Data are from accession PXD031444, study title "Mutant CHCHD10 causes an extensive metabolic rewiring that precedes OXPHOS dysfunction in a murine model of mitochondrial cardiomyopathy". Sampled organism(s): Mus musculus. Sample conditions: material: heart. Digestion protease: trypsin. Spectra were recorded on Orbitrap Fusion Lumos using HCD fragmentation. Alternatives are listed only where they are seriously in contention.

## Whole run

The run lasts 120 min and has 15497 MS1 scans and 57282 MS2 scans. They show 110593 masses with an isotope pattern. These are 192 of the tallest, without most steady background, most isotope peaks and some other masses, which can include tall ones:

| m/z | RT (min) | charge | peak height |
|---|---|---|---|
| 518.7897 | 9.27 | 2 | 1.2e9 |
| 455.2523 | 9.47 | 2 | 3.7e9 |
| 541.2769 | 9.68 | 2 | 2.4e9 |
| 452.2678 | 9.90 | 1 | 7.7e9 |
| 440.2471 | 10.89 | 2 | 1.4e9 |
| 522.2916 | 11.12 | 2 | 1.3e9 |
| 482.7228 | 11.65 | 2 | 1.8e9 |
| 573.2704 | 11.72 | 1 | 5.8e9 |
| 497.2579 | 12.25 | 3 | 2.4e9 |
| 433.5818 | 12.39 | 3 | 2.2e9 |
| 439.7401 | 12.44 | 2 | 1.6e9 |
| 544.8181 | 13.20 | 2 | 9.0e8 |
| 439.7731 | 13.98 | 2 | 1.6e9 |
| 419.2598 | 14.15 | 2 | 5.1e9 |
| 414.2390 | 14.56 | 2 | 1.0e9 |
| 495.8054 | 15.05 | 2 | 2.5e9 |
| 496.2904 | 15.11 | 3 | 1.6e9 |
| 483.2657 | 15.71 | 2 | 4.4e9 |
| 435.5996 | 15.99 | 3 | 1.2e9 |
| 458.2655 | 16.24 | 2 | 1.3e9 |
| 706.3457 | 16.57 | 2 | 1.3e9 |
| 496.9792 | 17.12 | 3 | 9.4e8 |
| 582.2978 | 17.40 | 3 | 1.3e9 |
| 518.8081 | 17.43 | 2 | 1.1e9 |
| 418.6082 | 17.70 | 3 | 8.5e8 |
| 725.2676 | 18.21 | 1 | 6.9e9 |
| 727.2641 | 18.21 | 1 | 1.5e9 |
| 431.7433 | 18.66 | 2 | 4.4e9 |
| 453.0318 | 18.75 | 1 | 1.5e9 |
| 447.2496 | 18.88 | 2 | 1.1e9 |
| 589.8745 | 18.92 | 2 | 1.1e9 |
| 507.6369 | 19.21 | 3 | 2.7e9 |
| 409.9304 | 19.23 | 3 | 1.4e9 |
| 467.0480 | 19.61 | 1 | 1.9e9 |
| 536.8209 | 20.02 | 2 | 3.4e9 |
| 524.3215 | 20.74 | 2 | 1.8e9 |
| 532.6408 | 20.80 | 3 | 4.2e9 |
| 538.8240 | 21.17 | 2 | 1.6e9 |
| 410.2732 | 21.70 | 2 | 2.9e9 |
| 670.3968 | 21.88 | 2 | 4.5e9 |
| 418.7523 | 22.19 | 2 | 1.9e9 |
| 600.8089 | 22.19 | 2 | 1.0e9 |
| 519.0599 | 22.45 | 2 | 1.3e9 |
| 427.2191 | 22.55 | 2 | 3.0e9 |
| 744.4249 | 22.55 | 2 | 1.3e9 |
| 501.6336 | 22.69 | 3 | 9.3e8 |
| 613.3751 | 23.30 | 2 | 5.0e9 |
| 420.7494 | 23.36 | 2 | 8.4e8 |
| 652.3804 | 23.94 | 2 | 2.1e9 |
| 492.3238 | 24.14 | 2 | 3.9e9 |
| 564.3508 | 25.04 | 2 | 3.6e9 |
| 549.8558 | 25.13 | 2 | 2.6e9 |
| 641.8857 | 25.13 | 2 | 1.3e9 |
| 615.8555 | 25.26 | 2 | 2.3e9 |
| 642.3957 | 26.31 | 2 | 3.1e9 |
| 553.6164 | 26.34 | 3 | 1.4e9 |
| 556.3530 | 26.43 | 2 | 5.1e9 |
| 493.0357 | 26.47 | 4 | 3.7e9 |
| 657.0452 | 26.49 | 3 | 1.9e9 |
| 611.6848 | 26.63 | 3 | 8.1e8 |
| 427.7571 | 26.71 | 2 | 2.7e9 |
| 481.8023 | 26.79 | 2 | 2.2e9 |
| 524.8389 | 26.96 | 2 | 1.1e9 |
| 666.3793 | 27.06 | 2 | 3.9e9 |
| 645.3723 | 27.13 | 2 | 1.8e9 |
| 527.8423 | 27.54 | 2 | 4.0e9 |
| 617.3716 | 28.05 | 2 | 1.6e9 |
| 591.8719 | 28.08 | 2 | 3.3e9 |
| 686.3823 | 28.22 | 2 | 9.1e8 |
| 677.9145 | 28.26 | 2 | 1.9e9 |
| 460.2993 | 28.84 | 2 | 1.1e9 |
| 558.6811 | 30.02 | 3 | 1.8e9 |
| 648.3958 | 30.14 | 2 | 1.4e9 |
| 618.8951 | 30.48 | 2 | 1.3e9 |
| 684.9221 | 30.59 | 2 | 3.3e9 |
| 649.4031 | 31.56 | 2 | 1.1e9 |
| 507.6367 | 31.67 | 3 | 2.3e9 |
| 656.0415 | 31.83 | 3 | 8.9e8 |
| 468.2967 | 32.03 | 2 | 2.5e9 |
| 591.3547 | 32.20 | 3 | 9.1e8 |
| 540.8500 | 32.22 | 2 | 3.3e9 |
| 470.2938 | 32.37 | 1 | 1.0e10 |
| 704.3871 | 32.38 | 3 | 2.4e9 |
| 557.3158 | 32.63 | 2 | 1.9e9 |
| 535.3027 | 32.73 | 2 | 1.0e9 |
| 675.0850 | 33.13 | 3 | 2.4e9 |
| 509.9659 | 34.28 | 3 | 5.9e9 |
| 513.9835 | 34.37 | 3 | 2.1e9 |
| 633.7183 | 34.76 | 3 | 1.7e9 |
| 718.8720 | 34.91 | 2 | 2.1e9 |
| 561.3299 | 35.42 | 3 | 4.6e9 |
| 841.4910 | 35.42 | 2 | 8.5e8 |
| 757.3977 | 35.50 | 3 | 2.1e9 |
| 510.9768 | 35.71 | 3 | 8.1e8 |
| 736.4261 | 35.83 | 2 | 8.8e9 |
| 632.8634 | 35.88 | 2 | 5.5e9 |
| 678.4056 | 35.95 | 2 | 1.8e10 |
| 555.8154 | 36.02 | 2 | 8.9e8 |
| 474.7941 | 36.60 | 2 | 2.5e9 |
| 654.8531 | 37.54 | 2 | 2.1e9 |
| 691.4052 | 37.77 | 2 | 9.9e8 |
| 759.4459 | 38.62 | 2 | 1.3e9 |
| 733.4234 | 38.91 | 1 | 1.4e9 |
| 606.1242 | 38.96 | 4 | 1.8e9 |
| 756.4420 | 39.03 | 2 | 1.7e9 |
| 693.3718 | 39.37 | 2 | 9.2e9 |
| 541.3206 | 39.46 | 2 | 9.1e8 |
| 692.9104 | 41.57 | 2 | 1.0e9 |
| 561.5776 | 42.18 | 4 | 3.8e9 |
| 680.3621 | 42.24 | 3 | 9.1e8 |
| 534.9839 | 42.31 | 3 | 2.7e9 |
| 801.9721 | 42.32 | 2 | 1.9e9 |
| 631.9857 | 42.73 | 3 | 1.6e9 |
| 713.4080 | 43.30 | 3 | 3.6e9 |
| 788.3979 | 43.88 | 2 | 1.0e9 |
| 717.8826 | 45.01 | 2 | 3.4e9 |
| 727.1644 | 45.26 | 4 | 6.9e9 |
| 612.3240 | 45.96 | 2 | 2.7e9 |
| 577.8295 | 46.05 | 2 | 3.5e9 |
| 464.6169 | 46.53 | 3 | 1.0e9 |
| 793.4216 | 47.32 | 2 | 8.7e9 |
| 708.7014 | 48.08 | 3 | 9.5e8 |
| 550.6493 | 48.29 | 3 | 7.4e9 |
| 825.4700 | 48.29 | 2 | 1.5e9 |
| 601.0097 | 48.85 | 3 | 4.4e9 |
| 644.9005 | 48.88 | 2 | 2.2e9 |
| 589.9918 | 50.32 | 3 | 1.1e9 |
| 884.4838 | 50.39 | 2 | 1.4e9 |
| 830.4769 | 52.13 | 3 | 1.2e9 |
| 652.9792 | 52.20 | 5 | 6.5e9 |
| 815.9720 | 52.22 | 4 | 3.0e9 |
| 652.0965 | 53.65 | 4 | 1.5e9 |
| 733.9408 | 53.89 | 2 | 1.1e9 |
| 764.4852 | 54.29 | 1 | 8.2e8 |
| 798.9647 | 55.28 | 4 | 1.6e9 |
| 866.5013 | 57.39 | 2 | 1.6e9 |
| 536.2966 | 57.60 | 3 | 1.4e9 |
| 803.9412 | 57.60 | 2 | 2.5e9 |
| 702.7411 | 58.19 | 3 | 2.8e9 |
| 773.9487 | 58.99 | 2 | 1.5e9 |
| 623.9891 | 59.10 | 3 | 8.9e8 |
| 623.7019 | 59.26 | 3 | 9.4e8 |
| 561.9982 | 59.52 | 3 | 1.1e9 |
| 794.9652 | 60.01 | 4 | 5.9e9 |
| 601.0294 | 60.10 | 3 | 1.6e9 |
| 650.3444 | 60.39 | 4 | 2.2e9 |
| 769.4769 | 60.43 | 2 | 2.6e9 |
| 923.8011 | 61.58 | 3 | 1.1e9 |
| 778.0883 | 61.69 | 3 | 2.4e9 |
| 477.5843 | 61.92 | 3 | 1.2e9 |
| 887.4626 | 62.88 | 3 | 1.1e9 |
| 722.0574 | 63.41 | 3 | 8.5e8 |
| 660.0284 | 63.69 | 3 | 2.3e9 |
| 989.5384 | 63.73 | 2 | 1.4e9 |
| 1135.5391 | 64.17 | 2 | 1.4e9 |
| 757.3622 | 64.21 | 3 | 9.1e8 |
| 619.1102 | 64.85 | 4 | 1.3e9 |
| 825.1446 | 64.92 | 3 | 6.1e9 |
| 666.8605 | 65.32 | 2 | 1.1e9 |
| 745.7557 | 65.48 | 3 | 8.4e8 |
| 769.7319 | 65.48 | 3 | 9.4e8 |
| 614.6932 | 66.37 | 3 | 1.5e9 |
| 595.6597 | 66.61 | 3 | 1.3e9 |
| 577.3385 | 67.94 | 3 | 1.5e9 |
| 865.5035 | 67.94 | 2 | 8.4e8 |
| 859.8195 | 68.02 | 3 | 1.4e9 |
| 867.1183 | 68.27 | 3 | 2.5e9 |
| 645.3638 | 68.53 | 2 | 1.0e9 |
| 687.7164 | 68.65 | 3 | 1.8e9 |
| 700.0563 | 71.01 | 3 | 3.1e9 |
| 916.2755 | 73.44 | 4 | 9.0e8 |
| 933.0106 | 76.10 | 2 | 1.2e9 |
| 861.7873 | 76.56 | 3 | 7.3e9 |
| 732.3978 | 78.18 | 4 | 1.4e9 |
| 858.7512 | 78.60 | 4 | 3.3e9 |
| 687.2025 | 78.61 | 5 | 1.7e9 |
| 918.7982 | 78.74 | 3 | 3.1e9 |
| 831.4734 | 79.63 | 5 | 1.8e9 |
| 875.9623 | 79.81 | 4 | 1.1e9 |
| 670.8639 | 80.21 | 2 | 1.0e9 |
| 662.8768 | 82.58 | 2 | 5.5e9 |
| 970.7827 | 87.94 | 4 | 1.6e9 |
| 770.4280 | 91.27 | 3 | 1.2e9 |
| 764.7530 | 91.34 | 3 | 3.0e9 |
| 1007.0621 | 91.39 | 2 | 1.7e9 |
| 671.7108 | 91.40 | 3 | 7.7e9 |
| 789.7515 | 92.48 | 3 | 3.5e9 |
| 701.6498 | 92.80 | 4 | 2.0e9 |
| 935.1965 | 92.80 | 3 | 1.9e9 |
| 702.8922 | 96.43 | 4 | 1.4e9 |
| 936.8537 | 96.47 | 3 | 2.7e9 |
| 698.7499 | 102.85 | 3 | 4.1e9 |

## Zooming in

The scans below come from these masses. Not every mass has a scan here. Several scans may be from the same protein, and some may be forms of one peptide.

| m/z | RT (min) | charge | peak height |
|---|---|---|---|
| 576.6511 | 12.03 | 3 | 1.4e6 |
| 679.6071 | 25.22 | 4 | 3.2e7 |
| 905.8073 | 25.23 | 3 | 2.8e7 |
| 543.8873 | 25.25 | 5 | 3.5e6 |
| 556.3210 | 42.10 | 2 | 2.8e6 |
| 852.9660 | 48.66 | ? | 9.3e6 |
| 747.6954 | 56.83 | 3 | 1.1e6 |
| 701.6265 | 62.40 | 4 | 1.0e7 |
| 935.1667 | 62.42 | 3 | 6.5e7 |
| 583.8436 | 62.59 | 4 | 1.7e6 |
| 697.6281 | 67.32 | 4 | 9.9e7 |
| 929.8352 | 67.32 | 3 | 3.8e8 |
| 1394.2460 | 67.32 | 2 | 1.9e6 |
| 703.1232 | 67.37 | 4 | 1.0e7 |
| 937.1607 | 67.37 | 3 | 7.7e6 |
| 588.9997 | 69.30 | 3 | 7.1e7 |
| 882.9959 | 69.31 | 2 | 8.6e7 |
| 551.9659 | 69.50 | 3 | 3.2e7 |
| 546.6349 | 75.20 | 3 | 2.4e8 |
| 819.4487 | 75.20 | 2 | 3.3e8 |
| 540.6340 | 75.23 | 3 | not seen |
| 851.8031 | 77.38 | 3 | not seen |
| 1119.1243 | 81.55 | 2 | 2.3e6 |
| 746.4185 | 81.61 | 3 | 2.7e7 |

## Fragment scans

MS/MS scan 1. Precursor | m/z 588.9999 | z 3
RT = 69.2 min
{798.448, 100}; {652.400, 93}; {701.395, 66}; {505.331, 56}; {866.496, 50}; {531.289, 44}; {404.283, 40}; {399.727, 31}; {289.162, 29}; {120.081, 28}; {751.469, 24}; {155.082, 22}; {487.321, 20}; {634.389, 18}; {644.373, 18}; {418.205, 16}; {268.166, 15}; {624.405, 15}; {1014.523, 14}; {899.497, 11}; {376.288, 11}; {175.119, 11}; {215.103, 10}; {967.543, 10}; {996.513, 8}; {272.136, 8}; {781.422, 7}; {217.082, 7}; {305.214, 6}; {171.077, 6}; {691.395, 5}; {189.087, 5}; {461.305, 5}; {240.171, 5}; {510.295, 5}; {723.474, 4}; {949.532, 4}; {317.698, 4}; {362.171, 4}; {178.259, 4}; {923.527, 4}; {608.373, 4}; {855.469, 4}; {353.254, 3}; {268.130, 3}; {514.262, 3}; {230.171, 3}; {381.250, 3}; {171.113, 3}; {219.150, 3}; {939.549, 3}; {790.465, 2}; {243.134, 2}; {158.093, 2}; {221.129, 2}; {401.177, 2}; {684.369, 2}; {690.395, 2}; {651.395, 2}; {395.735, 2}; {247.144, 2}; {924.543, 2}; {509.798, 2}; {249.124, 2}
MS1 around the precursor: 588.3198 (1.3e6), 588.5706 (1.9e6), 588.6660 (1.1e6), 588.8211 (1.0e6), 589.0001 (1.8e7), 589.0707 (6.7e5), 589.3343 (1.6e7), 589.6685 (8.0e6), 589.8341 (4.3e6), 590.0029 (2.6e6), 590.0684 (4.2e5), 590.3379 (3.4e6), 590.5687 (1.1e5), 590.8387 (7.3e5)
Possible peptides: {"(tmtpro)-VTFVDTPGIIENR": "almost certain, 99%"}
Source protein: Sarcalumenin (Srl, Q7TQ48)
What each peak is:
imm(F) 120.081
PG internal 155.082
y1-NH3 158.093
GI internal 171.113
y1 175.119
DT-CO internal 189.087
VD internal 215.103
DT internal 217.082
FV-CO internal 219.150
TF-CO internal 221.129
IE internal 243.134
FV internal 247.144
TF internal 249.124
PGI internal 268.166
y2-NH3 272.136
y2 289.162
whole tag 305.214
FVD internal 362.171
a1 376.288
PGII internal 381.250
y7 2+ 399.727
y3-NH3 401.177
b1 404.283
y3 418.205
b2-H2O 487.321
b2 505.331
PGIIE internal 510.295
y4-NH3 514.262
y4 531.289
a3 624.405
b3-H2O 634.389
y5 644.373
b3 652.400
y6-NH3 684.369
y6 701.395
a4 723.474
b4 751.469
y7-NH3 781.422
y7 798.448
b5 866.496
y8 899.497
a6 939.549
b6-H2O 949.532
b6 967.543
y9-H2O 996.513
y9 1014.523

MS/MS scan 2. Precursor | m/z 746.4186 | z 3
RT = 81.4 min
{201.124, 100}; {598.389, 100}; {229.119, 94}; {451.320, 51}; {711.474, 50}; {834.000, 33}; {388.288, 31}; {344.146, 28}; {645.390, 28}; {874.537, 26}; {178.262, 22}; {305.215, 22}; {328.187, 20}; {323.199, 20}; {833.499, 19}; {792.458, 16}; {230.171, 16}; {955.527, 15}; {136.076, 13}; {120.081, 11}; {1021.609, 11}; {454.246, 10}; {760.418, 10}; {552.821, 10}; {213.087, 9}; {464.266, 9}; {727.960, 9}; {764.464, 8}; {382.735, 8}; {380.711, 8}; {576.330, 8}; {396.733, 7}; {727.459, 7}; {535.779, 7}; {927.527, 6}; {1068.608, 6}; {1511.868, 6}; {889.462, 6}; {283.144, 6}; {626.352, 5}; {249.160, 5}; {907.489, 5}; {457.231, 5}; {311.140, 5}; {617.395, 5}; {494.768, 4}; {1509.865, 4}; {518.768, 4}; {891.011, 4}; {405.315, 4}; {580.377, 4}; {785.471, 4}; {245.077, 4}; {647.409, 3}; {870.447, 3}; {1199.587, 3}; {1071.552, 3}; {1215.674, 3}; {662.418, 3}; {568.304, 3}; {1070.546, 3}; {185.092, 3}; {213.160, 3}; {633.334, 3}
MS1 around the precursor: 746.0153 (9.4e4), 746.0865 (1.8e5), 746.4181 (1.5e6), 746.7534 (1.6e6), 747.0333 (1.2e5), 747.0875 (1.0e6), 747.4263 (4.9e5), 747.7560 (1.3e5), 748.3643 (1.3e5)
Possible peptides: {"DIVEDPDK(tmtpro)FYIFK(tmtpro)": "almost certain, 99%"}
Source protein: Sarcalumenin (Srl, Q7TQ48)
What each peak is:
imm(F) 120.081
imm(Y) 136.076
DP-CO internal 185.092
a2 201.124
DP internal 213.087
IV internal 213.160
b2 229.119
ED internal 245.077
FY-CO internal 283.144
whole tag 305.215
FY internal 311.140
b3 328.187
VED internal 344.146
y1 451.320
b4 457.231
y2-H2O 580.377
y2 598.389
PDK(tmtpro) internal 645.390
y3 711.474
y6 2+ 727.459
y6 2+ isotope 727.960
DPDK(tmtpro) internal 760.418
PDK(tmtpro)F internal 792.458
y8 2+ 833.499
y8 2+ isotope 834.000
y4 874.537
y9 2+ 891.011
y10 2+ 955.527
y5 1021.609
PDK(tmtpro)FYI internal 1068.608

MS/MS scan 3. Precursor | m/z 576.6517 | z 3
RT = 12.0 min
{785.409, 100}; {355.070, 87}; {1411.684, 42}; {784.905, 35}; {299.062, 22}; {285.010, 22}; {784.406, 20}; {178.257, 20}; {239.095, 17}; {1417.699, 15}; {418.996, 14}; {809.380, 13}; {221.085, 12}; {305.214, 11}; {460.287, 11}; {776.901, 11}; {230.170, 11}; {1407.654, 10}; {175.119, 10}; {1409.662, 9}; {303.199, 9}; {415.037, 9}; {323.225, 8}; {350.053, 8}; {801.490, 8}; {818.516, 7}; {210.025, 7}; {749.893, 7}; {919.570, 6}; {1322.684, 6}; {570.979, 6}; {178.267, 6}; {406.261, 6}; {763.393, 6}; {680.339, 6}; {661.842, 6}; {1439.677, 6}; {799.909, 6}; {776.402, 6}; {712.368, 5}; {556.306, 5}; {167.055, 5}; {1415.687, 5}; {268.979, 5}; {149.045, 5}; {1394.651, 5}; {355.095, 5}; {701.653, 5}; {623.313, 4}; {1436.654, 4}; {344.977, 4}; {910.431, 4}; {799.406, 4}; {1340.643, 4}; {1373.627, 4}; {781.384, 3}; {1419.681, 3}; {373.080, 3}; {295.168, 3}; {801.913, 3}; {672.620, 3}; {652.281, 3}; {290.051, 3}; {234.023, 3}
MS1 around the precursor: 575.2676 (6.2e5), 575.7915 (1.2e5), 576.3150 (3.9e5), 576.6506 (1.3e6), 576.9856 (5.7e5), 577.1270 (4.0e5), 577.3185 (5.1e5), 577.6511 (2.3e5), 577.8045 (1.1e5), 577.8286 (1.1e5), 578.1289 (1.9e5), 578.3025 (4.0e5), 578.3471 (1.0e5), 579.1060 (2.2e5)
Possible peptides: {"(tmtpro)-TGC(cam)GETPK(tmtpro)NR": "highly likely, 90%"}
Source protein: Sarcalumenin (Srl, Q7TQ48)
What each peak is:
y1 175.119
whole tag 305.214
b1 406.261
y5 2+ 460.287
precursor-NH3 3+ 570.979
b3 623.313
y9 2+ 661.842
b4 680.339
a5 781.384
y4-NH3 801.490
b5 809.380
y4 818.516
b6 910.431
y5 919.570
y9 1322.684

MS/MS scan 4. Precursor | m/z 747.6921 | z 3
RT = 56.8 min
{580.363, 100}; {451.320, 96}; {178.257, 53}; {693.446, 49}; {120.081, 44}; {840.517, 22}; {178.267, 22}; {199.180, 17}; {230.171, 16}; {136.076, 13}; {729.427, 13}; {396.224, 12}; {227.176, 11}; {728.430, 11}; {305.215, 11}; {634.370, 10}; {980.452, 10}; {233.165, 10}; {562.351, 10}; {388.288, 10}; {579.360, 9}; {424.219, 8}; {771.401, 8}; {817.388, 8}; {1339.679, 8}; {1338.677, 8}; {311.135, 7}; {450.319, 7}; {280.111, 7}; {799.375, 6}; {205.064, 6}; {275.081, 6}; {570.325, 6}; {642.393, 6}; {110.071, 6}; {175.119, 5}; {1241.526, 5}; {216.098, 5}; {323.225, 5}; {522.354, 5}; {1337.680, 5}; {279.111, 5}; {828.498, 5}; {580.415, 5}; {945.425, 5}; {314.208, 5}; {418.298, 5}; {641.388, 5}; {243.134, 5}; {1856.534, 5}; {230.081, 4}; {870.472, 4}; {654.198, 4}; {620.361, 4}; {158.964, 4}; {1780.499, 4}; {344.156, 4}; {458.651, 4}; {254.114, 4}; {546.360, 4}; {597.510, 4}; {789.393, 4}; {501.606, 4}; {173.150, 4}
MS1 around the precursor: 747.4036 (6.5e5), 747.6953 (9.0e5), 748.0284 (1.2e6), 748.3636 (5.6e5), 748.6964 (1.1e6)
Possible peptides: {"LLSQQC(cam)SYM(ox)GGC(cam)FLEK(tmtpro)": "almost certain, 99%"}
Source protein: Sarcalumenin (Srl, Q7TQ48)
What each peak is:
imm(F) 120.081
imm(Y) 136.076
a2 199.180
M(ox)G internal 205.064
SQ internal 216.098
b2 227.176
LE internal 243.134
GGC(cam) internal 275.081
whole tag 305.215
b3 314.208
SQQ internal 344.156
y1 451.320
y2-H2O 562.351
b5 570.325
y2 580.363
y3 693.446
a7 789.393
b7-H2O 799.375
b7 817.388
y4 840.517
b8 980.452
b11 1241.526

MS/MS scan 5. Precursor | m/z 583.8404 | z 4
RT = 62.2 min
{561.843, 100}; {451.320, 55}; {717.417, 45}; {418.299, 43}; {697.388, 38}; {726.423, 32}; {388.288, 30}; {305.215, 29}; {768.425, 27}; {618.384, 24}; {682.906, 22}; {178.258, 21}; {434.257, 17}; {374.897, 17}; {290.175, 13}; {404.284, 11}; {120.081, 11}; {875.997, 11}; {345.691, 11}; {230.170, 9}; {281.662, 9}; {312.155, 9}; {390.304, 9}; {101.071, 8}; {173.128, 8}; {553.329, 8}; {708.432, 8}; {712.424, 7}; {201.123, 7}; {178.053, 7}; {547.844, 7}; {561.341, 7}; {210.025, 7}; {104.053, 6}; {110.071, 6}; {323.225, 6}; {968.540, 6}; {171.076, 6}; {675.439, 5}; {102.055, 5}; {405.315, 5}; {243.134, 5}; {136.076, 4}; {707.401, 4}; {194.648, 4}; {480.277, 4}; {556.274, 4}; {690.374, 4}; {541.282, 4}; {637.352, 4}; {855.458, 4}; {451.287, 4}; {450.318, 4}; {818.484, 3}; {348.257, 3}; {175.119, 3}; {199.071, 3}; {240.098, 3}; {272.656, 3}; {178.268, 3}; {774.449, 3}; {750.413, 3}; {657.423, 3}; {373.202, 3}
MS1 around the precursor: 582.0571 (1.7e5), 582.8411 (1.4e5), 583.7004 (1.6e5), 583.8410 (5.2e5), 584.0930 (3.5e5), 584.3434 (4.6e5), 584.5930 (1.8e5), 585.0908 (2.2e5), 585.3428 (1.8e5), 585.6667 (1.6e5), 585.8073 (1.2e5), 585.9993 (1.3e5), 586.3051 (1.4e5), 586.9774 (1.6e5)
Possible peptides: {"(tmtpro)-EQQK(tmtpro)LESIADMK(tmtpro)": "almost certain, 99%"}
Source protein: Vacuolar protein sorting-associated protein 45 (Vps45, P97390)
What each peak is:
imm(Q) 101.071
imm(E) 102.055
imm(M) 104.053
SI-CO internal 173.128
SI internal 201.123
LE internal 243.134
whole tag 305.215
b1 434.257
y1 451.320
b4-NH3 2+ 553.329
b4 2+ 561.843
b5 2+ 618.384
K(tmtpro)LE-H2O internal 657.423
K(tmtpro)LE internal 675.439
b6 2+ 682.906
b3 690.374
y3 697.388
b7-H2O 2+ 717.417
b7 2+ 726.423
y4-H2O 750.413
y4 768.425
b8-NH3 2+ 774.449
b9 2+ 818.484
b10 2+ 875.997
y6 968.540

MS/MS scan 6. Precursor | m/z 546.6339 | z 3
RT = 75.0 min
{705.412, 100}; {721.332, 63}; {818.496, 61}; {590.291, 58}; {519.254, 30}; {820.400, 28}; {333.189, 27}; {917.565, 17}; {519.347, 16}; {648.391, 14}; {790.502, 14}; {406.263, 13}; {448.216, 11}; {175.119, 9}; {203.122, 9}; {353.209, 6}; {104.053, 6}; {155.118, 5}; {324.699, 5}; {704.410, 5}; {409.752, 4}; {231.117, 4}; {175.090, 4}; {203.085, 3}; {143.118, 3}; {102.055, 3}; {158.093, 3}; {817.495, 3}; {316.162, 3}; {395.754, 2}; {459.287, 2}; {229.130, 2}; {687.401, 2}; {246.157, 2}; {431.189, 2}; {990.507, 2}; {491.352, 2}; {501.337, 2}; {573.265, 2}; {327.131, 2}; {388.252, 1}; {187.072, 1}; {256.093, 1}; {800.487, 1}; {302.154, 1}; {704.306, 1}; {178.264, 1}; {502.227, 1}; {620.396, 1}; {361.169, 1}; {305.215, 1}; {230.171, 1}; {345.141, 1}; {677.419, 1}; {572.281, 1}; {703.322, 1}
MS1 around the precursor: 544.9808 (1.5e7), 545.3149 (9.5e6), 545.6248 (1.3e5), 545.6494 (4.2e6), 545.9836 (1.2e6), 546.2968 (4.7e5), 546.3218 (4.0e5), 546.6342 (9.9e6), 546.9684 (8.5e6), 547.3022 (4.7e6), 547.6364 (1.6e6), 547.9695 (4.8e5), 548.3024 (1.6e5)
Possible peptides: {"(tmtpro)-TIEGIVMAADSAR": "almost certain, 99%"}
Source protein: Sarcalumenin (Srl, Q7TQ48)
What each peak is:
imm(E) 102.055
imm(M) 104.053
y1-NH3 158.093
MA-CO internal 175.090
y1 175.119
EG internal 187.072
MA internal 203.085
VM-CO internal 203.122
y2-NH3 229.130
VM internal 231.117
y2 246.157
VMA internal 302.154
whole tag 305.215
y3-NH3 316.162
y3 333.189
AADS internal 345.141
y7 2+ 361.169
b1 406.263
y4-NH3 431.189
y4 448.216
a2 491.352
b2-H2O 501.337
y5-NH3 502.227
y5 519.254
b2 519.347
y6-H2O 572.281
y6-NH3 573.265
y6 590.291
a3 620.396
b3 648.391
a4 677.419
b4-H2O 687.401
y7-H2O 703.322
y7-NH3 704.306
b4 705.412
y7 721.332
a5 790.502
b5-H2O 800.487
b5 818.496
y8 820.400
b6 917.565
y10 990.507

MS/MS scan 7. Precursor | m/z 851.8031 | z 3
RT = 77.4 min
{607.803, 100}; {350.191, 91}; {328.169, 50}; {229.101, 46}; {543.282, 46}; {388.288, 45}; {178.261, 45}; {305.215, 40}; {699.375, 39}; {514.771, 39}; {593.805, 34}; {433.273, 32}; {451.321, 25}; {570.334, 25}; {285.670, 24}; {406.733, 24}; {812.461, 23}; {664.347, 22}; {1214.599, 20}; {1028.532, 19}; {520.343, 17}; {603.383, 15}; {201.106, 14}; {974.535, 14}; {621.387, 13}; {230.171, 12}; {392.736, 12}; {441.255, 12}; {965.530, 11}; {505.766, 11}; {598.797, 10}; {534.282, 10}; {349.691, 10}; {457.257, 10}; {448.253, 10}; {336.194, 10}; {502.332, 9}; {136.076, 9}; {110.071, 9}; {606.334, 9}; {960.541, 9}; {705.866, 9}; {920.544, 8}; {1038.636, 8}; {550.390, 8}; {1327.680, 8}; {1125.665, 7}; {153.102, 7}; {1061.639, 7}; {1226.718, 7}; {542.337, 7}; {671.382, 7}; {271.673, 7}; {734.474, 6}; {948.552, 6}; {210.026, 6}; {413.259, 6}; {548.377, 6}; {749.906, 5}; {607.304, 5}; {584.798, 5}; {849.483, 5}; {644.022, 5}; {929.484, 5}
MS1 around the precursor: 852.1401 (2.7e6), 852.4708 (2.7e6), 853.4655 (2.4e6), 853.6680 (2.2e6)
Possible peptides: {"(tmtpro)-QHEITDGEITSK(tmtpro)PMVLF": "almost certain, 99%"}
Source protein: Sarcalumenin (Srl, Q7TQ48)
What each peak is:
imm(H) 110.071
PM-CO internal 201.106
PM internal 229.101
b2 2+ 285.670
whole tag 305.215
PMV internal 328.169
b3 2+ 350.191
b4 2+ 406.733
b1 433.273
PMVL internal 441.255
b5-H2O 2+ 448.253
b5 2+ 457.257
SK(tmtpro)-H2O internal 502.332
b6-H2O 2+ 505.766
b6 2+ 514.771
SK(tmtpro) internal 520.343
b7-H2O 2+ 534.282
a2 542.337
b7 2+ 543.282
b2 570.334
b8-H2O 2+ 598.797
TSK(tmtpro)-H2O internal 603.383
y5 606.334
b8 2+ 607.803
TSK(tmtpro) internal 621.387
b9 2+ 664.347
a3 671.382
b3 699.375
b10-H2O 2+ 705.866
ITSK(tmtpro) internal 734.474
b4 812.461
b12-H2O 2+ 965.530
b12 2+ 974.535
b6 1028.532
y6 1038.636
y7 1125.665
b8 1214.599
y8 1226.718
b9 1327.680

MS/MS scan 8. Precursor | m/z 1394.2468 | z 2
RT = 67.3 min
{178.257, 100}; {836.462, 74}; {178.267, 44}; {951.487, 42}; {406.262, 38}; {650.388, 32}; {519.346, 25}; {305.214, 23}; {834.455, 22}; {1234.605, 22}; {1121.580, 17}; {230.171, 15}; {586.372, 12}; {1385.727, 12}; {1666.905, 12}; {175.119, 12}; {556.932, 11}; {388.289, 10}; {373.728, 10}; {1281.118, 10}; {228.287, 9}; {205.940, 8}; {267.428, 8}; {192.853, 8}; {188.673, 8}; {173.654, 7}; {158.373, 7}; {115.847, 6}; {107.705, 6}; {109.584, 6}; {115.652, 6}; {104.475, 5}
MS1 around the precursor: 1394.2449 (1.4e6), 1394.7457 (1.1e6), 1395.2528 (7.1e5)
Possible peptides: {"(tmtpro)-TLMLNEDK(tmtpro)PADDYSAVLQR": "almost certain, 99%"}
Source protein: Sarcalumenin (Srl, Q7TQ48)
What each peak is:
y1 175.119
whole tag 305.214
b1 406.262
b2 519.346
y5 586.372
b3 650.388
y7 836.462
y8 951.487
b7 1121.580
y11 1234.605
precursor-NH3 2+ 1385.727
y12 1666.905

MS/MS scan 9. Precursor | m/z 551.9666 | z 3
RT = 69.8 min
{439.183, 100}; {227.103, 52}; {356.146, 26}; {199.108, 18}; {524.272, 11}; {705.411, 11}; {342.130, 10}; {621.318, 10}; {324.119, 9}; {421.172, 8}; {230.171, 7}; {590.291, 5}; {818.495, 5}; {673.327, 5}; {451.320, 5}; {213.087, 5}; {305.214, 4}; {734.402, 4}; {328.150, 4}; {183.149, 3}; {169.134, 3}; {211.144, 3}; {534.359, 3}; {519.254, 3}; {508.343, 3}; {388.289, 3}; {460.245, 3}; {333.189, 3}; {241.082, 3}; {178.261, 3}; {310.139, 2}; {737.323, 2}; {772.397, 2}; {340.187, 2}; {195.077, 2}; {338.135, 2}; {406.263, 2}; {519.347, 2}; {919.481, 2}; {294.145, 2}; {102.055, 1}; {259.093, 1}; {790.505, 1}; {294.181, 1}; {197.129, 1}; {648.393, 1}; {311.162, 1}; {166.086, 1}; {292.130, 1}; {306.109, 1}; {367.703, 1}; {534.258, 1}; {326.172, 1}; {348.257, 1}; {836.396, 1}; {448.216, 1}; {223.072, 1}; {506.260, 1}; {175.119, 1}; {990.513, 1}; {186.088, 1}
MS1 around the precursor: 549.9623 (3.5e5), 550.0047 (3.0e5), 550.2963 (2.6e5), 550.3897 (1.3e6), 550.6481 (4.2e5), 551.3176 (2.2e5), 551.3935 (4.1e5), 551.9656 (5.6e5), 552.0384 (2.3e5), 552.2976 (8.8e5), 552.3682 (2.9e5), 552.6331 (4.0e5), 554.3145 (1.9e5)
Relative to scan 6, the neutral mass is about 16.00 Da heavier. The peaks in common include scan 6's b3, b4, b5, y1, y3, y4, y5 and y6. Shifted by that mass: that scan's y7 to 737.323, y8 to 836.396.
Possible peptides: {"(tmtpro)-TIEGIVM(ox)AADSAR": "highly likely, 90%"}
Source protein: Sarcalumenin (Srl, Q7TQ48)
What each peak is:
imm(E) 102.055
y1 175.119
whole tag 305.214
y3 333.189
b1 406.263
y4 448.216
y5 519.254
b2 519.347
y6 590.291
b3 648.393
y7-CH4SO 673.327
b4 705.411
y7 737.323
y8-CH4SO 772.397
a5 790.505
b5 818.495
y8 836.396

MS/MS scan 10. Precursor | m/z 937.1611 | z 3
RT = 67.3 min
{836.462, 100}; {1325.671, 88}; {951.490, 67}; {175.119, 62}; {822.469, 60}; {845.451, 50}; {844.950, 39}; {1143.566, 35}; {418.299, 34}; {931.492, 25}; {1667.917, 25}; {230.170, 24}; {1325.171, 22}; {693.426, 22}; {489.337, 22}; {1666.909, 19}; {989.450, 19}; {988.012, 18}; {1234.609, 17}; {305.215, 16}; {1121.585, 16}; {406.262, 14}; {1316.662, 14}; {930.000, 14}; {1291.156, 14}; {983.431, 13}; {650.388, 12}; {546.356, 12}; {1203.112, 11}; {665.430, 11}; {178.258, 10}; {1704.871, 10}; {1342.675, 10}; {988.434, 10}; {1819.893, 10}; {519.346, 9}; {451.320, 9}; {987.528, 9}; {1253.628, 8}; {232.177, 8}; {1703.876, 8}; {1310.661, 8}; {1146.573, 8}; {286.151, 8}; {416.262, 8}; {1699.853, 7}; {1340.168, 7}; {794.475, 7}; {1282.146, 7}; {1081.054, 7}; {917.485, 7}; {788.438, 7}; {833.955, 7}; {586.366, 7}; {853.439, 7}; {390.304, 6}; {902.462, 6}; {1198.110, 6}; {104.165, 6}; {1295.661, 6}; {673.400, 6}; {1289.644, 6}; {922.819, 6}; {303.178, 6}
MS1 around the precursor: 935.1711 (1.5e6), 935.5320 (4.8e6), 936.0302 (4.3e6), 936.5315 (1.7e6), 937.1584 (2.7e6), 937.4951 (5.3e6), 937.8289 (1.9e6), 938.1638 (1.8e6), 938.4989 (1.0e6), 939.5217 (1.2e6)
Against scan 8, the neutral mass is about 21.98 Da heavier. Shared peaks include that scan's b2, b3, y1, y5, y7, y8, y11 and y12. Moved by the same mass: scan 8's b7 to 1143.566.
Possible peptides: {"(tmtpro)-TLMLNEDK(tmtpro)PADDYSAVLQR with a sodium ion in place of a proton (+21.982 Da); the site is not settled": "highly likely, 90%"}
Source protein: Sarcalumenin (Srl, Q7TQ48)
What each peak is:
y1 175.119
y2-NH3 286.151
y2 303.178
whole tag 305.215
b1 406.262
y3 416.262
b2 519.346
y5 586.366
b3 650.388
y6 673.400
b8 2+ 788.438
y12 2+ 833.955
y7 836.462
y13 2+ 902.462
b11 2+ 930.000
precursor-NH3 3+ 931.492
y8 951.490
b7 1143.566
y11 1234.609
y12 1666.909
y12 isotope 1667.917

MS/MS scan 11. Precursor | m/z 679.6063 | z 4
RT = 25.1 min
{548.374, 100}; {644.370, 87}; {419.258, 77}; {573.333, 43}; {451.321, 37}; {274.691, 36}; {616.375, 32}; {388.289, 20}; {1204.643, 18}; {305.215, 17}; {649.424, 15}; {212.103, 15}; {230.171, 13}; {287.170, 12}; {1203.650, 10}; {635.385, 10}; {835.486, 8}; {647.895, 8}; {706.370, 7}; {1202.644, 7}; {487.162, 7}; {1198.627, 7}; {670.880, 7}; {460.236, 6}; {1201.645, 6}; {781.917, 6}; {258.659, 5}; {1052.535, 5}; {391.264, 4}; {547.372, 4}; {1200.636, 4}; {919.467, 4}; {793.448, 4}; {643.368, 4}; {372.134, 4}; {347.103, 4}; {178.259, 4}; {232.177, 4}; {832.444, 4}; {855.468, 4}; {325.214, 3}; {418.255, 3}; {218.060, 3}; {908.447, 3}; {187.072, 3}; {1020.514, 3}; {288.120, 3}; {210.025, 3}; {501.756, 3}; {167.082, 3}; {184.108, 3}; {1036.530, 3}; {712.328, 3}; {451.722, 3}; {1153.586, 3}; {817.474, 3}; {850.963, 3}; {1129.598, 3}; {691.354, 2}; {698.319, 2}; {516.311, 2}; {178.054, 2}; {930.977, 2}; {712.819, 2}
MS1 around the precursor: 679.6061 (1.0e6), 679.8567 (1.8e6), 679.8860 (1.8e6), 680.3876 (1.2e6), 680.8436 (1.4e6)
Possible peptides: {"(tmtpro)-NPGAPNC(cam)DK(tmtpro)TGC(cam)GETPK(tmtpro)": "almost certain, 99%"}
Source protein: Sarcalumenin (Srl, Q7TQ48)
What each peak is:
PN-CO internal 184.108
GE internal 187.072
PN internal 212.103
GC(cam) internal 218.060
y2 2+ 274.691
GET internal 288.120
whole tag 305.215
y3 2+ 325.214
C(cam)GE internal 347.103
PNC(cam) internal 372.134
a1 391.264
b1 419.258
y1 451.321
PNC(cam)D internal 487.162
b2 516.311
y2 548.374
b3 573.333
a4 616.375
b4 644.370
y3 649.424
y13 3+ 691.354
b9 2+ 781.917
y9 2+ 793.448
y5-H2O 817.474
b10 2+ 832.444
y5 835.486
y10 2+ 850.963
b6 855.468
PNC(cam)DK(tmtpro) internal 919.467
y11 2+ 930.977
PNC(cam)DK(tmtpro)T internal 1020.514
y13 2+ 1036.530
y7 1052.535
y8 1153.586

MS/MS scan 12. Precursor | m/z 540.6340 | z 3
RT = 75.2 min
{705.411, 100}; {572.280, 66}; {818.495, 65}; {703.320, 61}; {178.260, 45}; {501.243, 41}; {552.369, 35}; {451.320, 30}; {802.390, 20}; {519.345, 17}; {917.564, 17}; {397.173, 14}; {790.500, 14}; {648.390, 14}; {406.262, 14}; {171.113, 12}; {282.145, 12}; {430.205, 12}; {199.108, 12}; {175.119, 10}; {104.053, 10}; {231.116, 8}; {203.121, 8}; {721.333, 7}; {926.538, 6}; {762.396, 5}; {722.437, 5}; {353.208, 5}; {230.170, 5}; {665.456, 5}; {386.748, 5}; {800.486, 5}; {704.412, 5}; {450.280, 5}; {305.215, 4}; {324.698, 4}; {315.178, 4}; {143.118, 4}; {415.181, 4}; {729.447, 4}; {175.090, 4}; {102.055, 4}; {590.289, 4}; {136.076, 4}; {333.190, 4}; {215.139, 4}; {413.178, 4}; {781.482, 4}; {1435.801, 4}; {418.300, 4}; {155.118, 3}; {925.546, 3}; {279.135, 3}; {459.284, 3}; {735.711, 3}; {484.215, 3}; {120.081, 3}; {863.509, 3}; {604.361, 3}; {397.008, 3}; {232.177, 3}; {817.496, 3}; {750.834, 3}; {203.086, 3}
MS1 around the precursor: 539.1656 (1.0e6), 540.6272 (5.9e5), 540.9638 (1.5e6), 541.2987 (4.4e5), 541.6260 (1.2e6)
Possible peptides: no reliable match

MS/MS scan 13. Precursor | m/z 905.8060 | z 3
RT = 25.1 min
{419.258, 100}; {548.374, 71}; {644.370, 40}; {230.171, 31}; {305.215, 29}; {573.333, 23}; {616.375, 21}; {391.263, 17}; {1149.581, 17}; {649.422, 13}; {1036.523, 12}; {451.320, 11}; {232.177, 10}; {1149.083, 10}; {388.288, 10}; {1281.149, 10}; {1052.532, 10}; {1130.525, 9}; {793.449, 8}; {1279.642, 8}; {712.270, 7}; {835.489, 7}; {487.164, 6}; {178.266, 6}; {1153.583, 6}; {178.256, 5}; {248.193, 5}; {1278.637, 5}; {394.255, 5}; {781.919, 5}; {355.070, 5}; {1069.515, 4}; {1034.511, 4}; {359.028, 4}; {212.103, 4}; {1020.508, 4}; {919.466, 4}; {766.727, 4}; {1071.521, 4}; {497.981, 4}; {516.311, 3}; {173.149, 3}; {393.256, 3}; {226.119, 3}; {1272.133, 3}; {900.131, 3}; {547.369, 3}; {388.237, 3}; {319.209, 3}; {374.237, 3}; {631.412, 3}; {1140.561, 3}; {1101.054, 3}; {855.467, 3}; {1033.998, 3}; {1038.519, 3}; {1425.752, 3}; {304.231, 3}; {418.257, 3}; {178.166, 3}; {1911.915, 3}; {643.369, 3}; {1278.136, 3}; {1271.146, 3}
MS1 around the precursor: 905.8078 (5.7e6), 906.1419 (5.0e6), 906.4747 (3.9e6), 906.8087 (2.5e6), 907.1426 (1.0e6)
Same neutral mass as scan 11, in a different charge state and at about the same time. Shared peaks include scan 11's y1, y2, y3, y5, y7, y8, y9 2+ and y13 2+.
Possible peptides: {"(tmtpro)-NPGAPNC(cam)DK(tmtpro)TGC(cam)GETPK(tmtpro)": "almost certain, 99%"}
Source protein: Sarcalumenin (Srl, Q7TQ48)
What each peak is:
PN internal 212.103
PGA internal 226.119
whole tag 305.215
a1 391.263
b1 419.258
y1 451.320
PNC(cam)D internal 487.164
b2 516.311
y2 548.374
b3 573.333
a4 616.375
y3-H2O 631.412
b4 644.370
y3 649.422
b9 2+ 781.919
y9 2+ 793.449
y5 835.489
b6 855.467
precursor-NH3 3+ 900.131
PNC(cam)DK(tmtpro) internal 919.466
PNC(cam)DK(tmtpro)T internal 1020.508
b14 2+ 1033.998
y13 2+ 1036.523
y7 1052.532
b8 1130.525
y16-NH3 2+ 1140.561
y16 2+ 1149.083
y16 2+ isotope 1149.581
y8 1153.583

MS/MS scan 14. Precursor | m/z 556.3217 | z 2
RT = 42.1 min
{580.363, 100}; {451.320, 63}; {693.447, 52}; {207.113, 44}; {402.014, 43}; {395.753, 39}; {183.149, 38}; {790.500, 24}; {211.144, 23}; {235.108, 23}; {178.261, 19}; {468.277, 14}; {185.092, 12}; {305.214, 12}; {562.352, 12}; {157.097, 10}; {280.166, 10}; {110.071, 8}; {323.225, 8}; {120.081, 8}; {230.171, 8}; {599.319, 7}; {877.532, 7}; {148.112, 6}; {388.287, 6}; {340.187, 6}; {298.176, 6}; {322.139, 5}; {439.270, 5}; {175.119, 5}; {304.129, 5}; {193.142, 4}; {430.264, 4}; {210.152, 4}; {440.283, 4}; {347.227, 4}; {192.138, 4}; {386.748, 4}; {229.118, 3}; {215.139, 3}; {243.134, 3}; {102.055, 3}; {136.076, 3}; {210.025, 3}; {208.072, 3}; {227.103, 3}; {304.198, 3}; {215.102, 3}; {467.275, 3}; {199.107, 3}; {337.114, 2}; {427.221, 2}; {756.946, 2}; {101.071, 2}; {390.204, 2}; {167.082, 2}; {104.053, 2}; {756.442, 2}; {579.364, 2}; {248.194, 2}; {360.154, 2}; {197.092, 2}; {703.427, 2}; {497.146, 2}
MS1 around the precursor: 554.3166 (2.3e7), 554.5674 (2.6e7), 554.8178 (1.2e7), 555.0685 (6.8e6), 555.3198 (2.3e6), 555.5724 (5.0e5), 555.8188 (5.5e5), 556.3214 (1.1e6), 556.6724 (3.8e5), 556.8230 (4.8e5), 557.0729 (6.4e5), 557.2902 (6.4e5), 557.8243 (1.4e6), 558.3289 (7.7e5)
Possible peptides: {"SFSPLEK(tmtpro)": "almost certain, 98%"}
Source protein: Sarcalumenin (Srl, Q7TQ48)
What each peak is:
imm(E) 102.055
imm(F) 120.081
SP-CO internal 157.097
SP-H2O internal 167.082
PL-CO internal 183.149
SP internal 185.092
a2 207.113
PL internal 211.144
LE-CO internal 215.139
b2 235.108
LE internal 243.134
SPL-H2O internal 280.166
SPL internal 298.176
b3-H2O 304.129
whole tag 305.214
b3 322.139
PLE internal 340.187
y4-H2O 2+ 386.748
y4 2+ 395.753
SPLE internal 427.221
y5-H2O 2+ 430.264
y5 2+ 439.270
y1 451.320
y2-H2O 562.352
y2 580.363
y3 693.447
y4 790.500
y5 877.532

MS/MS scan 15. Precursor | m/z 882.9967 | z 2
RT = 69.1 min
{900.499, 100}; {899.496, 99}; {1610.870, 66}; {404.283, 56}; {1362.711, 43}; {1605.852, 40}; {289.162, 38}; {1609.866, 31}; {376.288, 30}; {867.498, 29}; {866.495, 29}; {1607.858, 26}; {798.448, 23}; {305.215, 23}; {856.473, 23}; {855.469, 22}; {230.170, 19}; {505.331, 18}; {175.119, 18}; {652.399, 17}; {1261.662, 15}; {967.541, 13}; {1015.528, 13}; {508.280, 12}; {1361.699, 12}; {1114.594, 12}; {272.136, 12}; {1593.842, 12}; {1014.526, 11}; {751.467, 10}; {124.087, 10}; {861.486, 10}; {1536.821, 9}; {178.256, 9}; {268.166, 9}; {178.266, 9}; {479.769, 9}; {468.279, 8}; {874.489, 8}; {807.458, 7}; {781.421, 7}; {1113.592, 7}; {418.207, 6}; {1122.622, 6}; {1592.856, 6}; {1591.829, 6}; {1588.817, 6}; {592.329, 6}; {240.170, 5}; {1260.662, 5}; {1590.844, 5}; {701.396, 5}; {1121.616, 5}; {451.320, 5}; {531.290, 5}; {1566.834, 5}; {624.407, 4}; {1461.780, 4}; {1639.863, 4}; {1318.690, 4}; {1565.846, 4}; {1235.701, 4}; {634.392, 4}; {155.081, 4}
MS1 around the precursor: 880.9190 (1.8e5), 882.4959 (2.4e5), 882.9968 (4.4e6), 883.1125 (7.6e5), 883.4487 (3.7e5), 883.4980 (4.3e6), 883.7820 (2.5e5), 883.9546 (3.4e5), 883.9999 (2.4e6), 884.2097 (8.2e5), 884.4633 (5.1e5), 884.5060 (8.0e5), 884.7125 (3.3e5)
Same neutral mass as scan 1, at another charge and at about the same time. Recurring here: scan 1's y1, y2, y3, y4, y6, y7, y8 and y9.
Possible peptides: {"(tmtpro)-VTFVDTPGIIENR": "almost certain, 99%"}
Source protein: Sarcalumenin (Srl, Q7TQ48)
What each peak is:
PG internal 155.081
y1 175.119
PGI internal 268.166
y2-NH3 272.136
y2 289.162
whole tag 305.215
a1 376.288
b1 404.283
y3 418.207
b2 505.331
y4 531.290
a3 624.407
b3-H2O 634.392
b3 652.399
y6 701.396
b4 751.467
y7-NH3 781.421
y7 798.448
b5 866.495
b5 isotope 867.498
precursor-NH3 2+ 874.489
y8 899.496
y8 isotope 900.499
b6 967.541
y9 1014.526
y9 isotope 1015.528
y10 1113.592
b8 1121.616
b8 isotope 1122.622
y11 1260.662
y12 1361.699

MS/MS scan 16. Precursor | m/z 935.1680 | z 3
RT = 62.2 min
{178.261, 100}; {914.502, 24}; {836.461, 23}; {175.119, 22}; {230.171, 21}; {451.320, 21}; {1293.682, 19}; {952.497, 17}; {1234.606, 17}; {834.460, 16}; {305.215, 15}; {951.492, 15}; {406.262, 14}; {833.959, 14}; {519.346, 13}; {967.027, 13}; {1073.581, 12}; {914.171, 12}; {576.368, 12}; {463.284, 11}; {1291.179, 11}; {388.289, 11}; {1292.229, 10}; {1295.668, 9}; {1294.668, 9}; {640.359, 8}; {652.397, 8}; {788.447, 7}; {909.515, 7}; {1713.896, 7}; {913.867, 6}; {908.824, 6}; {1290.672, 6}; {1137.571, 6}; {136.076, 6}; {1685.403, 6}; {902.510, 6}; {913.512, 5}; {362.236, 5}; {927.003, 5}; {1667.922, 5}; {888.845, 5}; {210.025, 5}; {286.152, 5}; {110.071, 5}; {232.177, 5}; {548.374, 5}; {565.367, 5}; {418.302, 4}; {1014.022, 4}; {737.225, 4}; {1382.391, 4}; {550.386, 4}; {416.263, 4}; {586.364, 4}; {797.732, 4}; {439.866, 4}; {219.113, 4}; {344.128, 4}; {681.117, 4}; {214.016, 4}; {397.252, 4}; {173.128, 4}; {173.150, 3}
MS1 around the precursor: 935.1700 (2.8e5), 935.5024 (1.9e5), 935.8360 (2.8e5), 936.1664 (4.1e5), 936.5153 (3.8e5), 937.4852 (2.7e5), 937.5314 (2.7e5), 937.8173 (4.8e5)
Relative to scan 8, the neutral mass is about 16.00 Da heavier. Recurring here: that scan's b1, b2, y1, y5, y7, y8 and y11. Shifted by that mass: scan 8's b7 to 1137.571.
Possible peptides: {"(tmtpro)-TLM(ox)LNEDK(tmtpro)PADDYSAVLQR": "almost certain, 99%"}
Source protein: Sarcalumenin (Srl, Q7TQ48)
What each peak is:
imm(Y) 136.076
y1 175.119
y2-NH3 286.152
whole tag 305.215
b1 406.262
y3 416.263
b2 519.346
y5 586.364
b9 2+ 833.959
b9 2+ isotope 834.460
y7 836.461
b11 2+ 927.003
y8 951.492
y8 isotope 952.497
b7-CH4SO 1073.581
b7 1137.571
y11 1234.606

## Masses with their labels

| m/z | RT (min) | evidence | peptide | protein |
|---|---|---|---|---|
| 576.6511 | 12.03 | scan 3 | (tmtpro)-TGC(cam)GETPK(tmtpro)NR | Srl |
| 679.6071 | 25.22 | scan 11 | (tmtpro)-NPGAPNC(cam)DK(tmtpro)TGC(cam)GETPK(tmtpro) | Srl |
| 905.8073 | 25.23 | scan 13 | (tmtpro)-NPGAPNC(cam)DK(tmtpro)TGC(cam)GETPK(tmtpro) | Srl |
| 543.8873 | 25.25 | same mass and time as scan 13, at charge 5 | (tmtpro)-NPGAPNC(cam)DK(tmtpro)TGC(cam)GETPK(tmtpro) | Srl |
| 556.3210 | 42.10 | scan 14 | SFSPLEK(tmtpro) | Srl |
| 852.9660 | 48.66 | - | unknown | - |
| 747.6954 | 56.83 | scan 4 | LLSQQC(cam)SYM(ox)GGC(cam)FLEK(tmtpro) | Srl |
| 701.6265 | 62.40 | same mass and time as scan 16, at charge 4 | (tmtpro)-TLM(ox)LNEDK(tmtpro)PADDYSAVLQR | Srl |
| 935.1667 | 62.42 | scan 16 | (tmtpro)-TLM(ox)LNEDK(tmtpro)PADDYSAVLQR | Srl |
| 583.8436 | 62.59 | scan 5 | (tmtpro)-EQQK(tmtpro)LESIADMK(tmtpro) | Vps45 |
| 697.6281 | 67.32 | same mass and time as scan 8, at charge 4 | (tmtpro)-TLMLNEDK(tmtpro)PADDYSAVLQR | Srl |
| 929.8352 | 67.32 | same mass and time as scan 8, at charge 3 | (tmtpro)-TLMLNEDK(tmtpro)PADDYSAVLQR | Srl |
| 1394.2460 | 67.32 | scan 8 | (tmtpro)-TLMLNEDK(tmtpro)PADDYSAVLQR | Srl |
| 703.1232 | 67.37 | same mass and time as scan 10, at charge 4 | (tmtpro)-TLMLNEDK(tmtpro)PADDYSAVLQR plus a sodium ion in place of a proton (+21.982 Da), site not determined | Srl |
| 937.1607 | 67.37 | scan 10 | (tmtpro)-TLMLNEDK(tmtpro)PADDYSAVLQR with a sodium ion in place of a proton (+21.982 Da) (unlocalised) | Srl |
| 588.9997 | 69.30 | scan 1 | (tmtpro)-VTFVDTPGIIENR | Srl |
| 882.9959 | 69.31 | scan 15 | (tmtpro)-VTFVDTPGIIENR | Srl |
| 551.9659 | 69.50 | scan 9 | (tmtpro)-TIEGIVM(ox)AADSAR | Srl |
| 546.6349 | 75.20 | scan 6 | (tmtpro)-TIEGIVMAADSAR | Srl |
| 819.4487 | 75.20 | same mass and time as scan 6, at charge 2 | (tmtpro)-TIEGIVMAADSAR | Srl |
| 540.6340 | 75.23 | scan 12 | unknown | - |
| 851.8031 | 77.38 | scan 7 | (tmtpro)-QHEITDGEITSK(tmtpro)PMVLF | Srl |
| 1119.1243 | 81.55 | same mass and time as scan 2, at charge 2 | DIVEDPDK(tmtpro)FYIFK(tmtpro) | Srl |
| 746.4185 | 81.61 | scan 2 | DIVEDPDK(tmtpro)FYIFK(tmtpro) | Srl |

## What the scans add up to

- Scans 1, 2, 3, 4, 6, 7, 8, 9, 10, 11, 13, 14, 15 and 16: 9 peptides of Sarcalumenin (Srl, Q7TQ48). These scans cover residues 40-58, 81-97, 144-163, 185-197, 369-381, 414-429 and 450-468 of its 472 residues.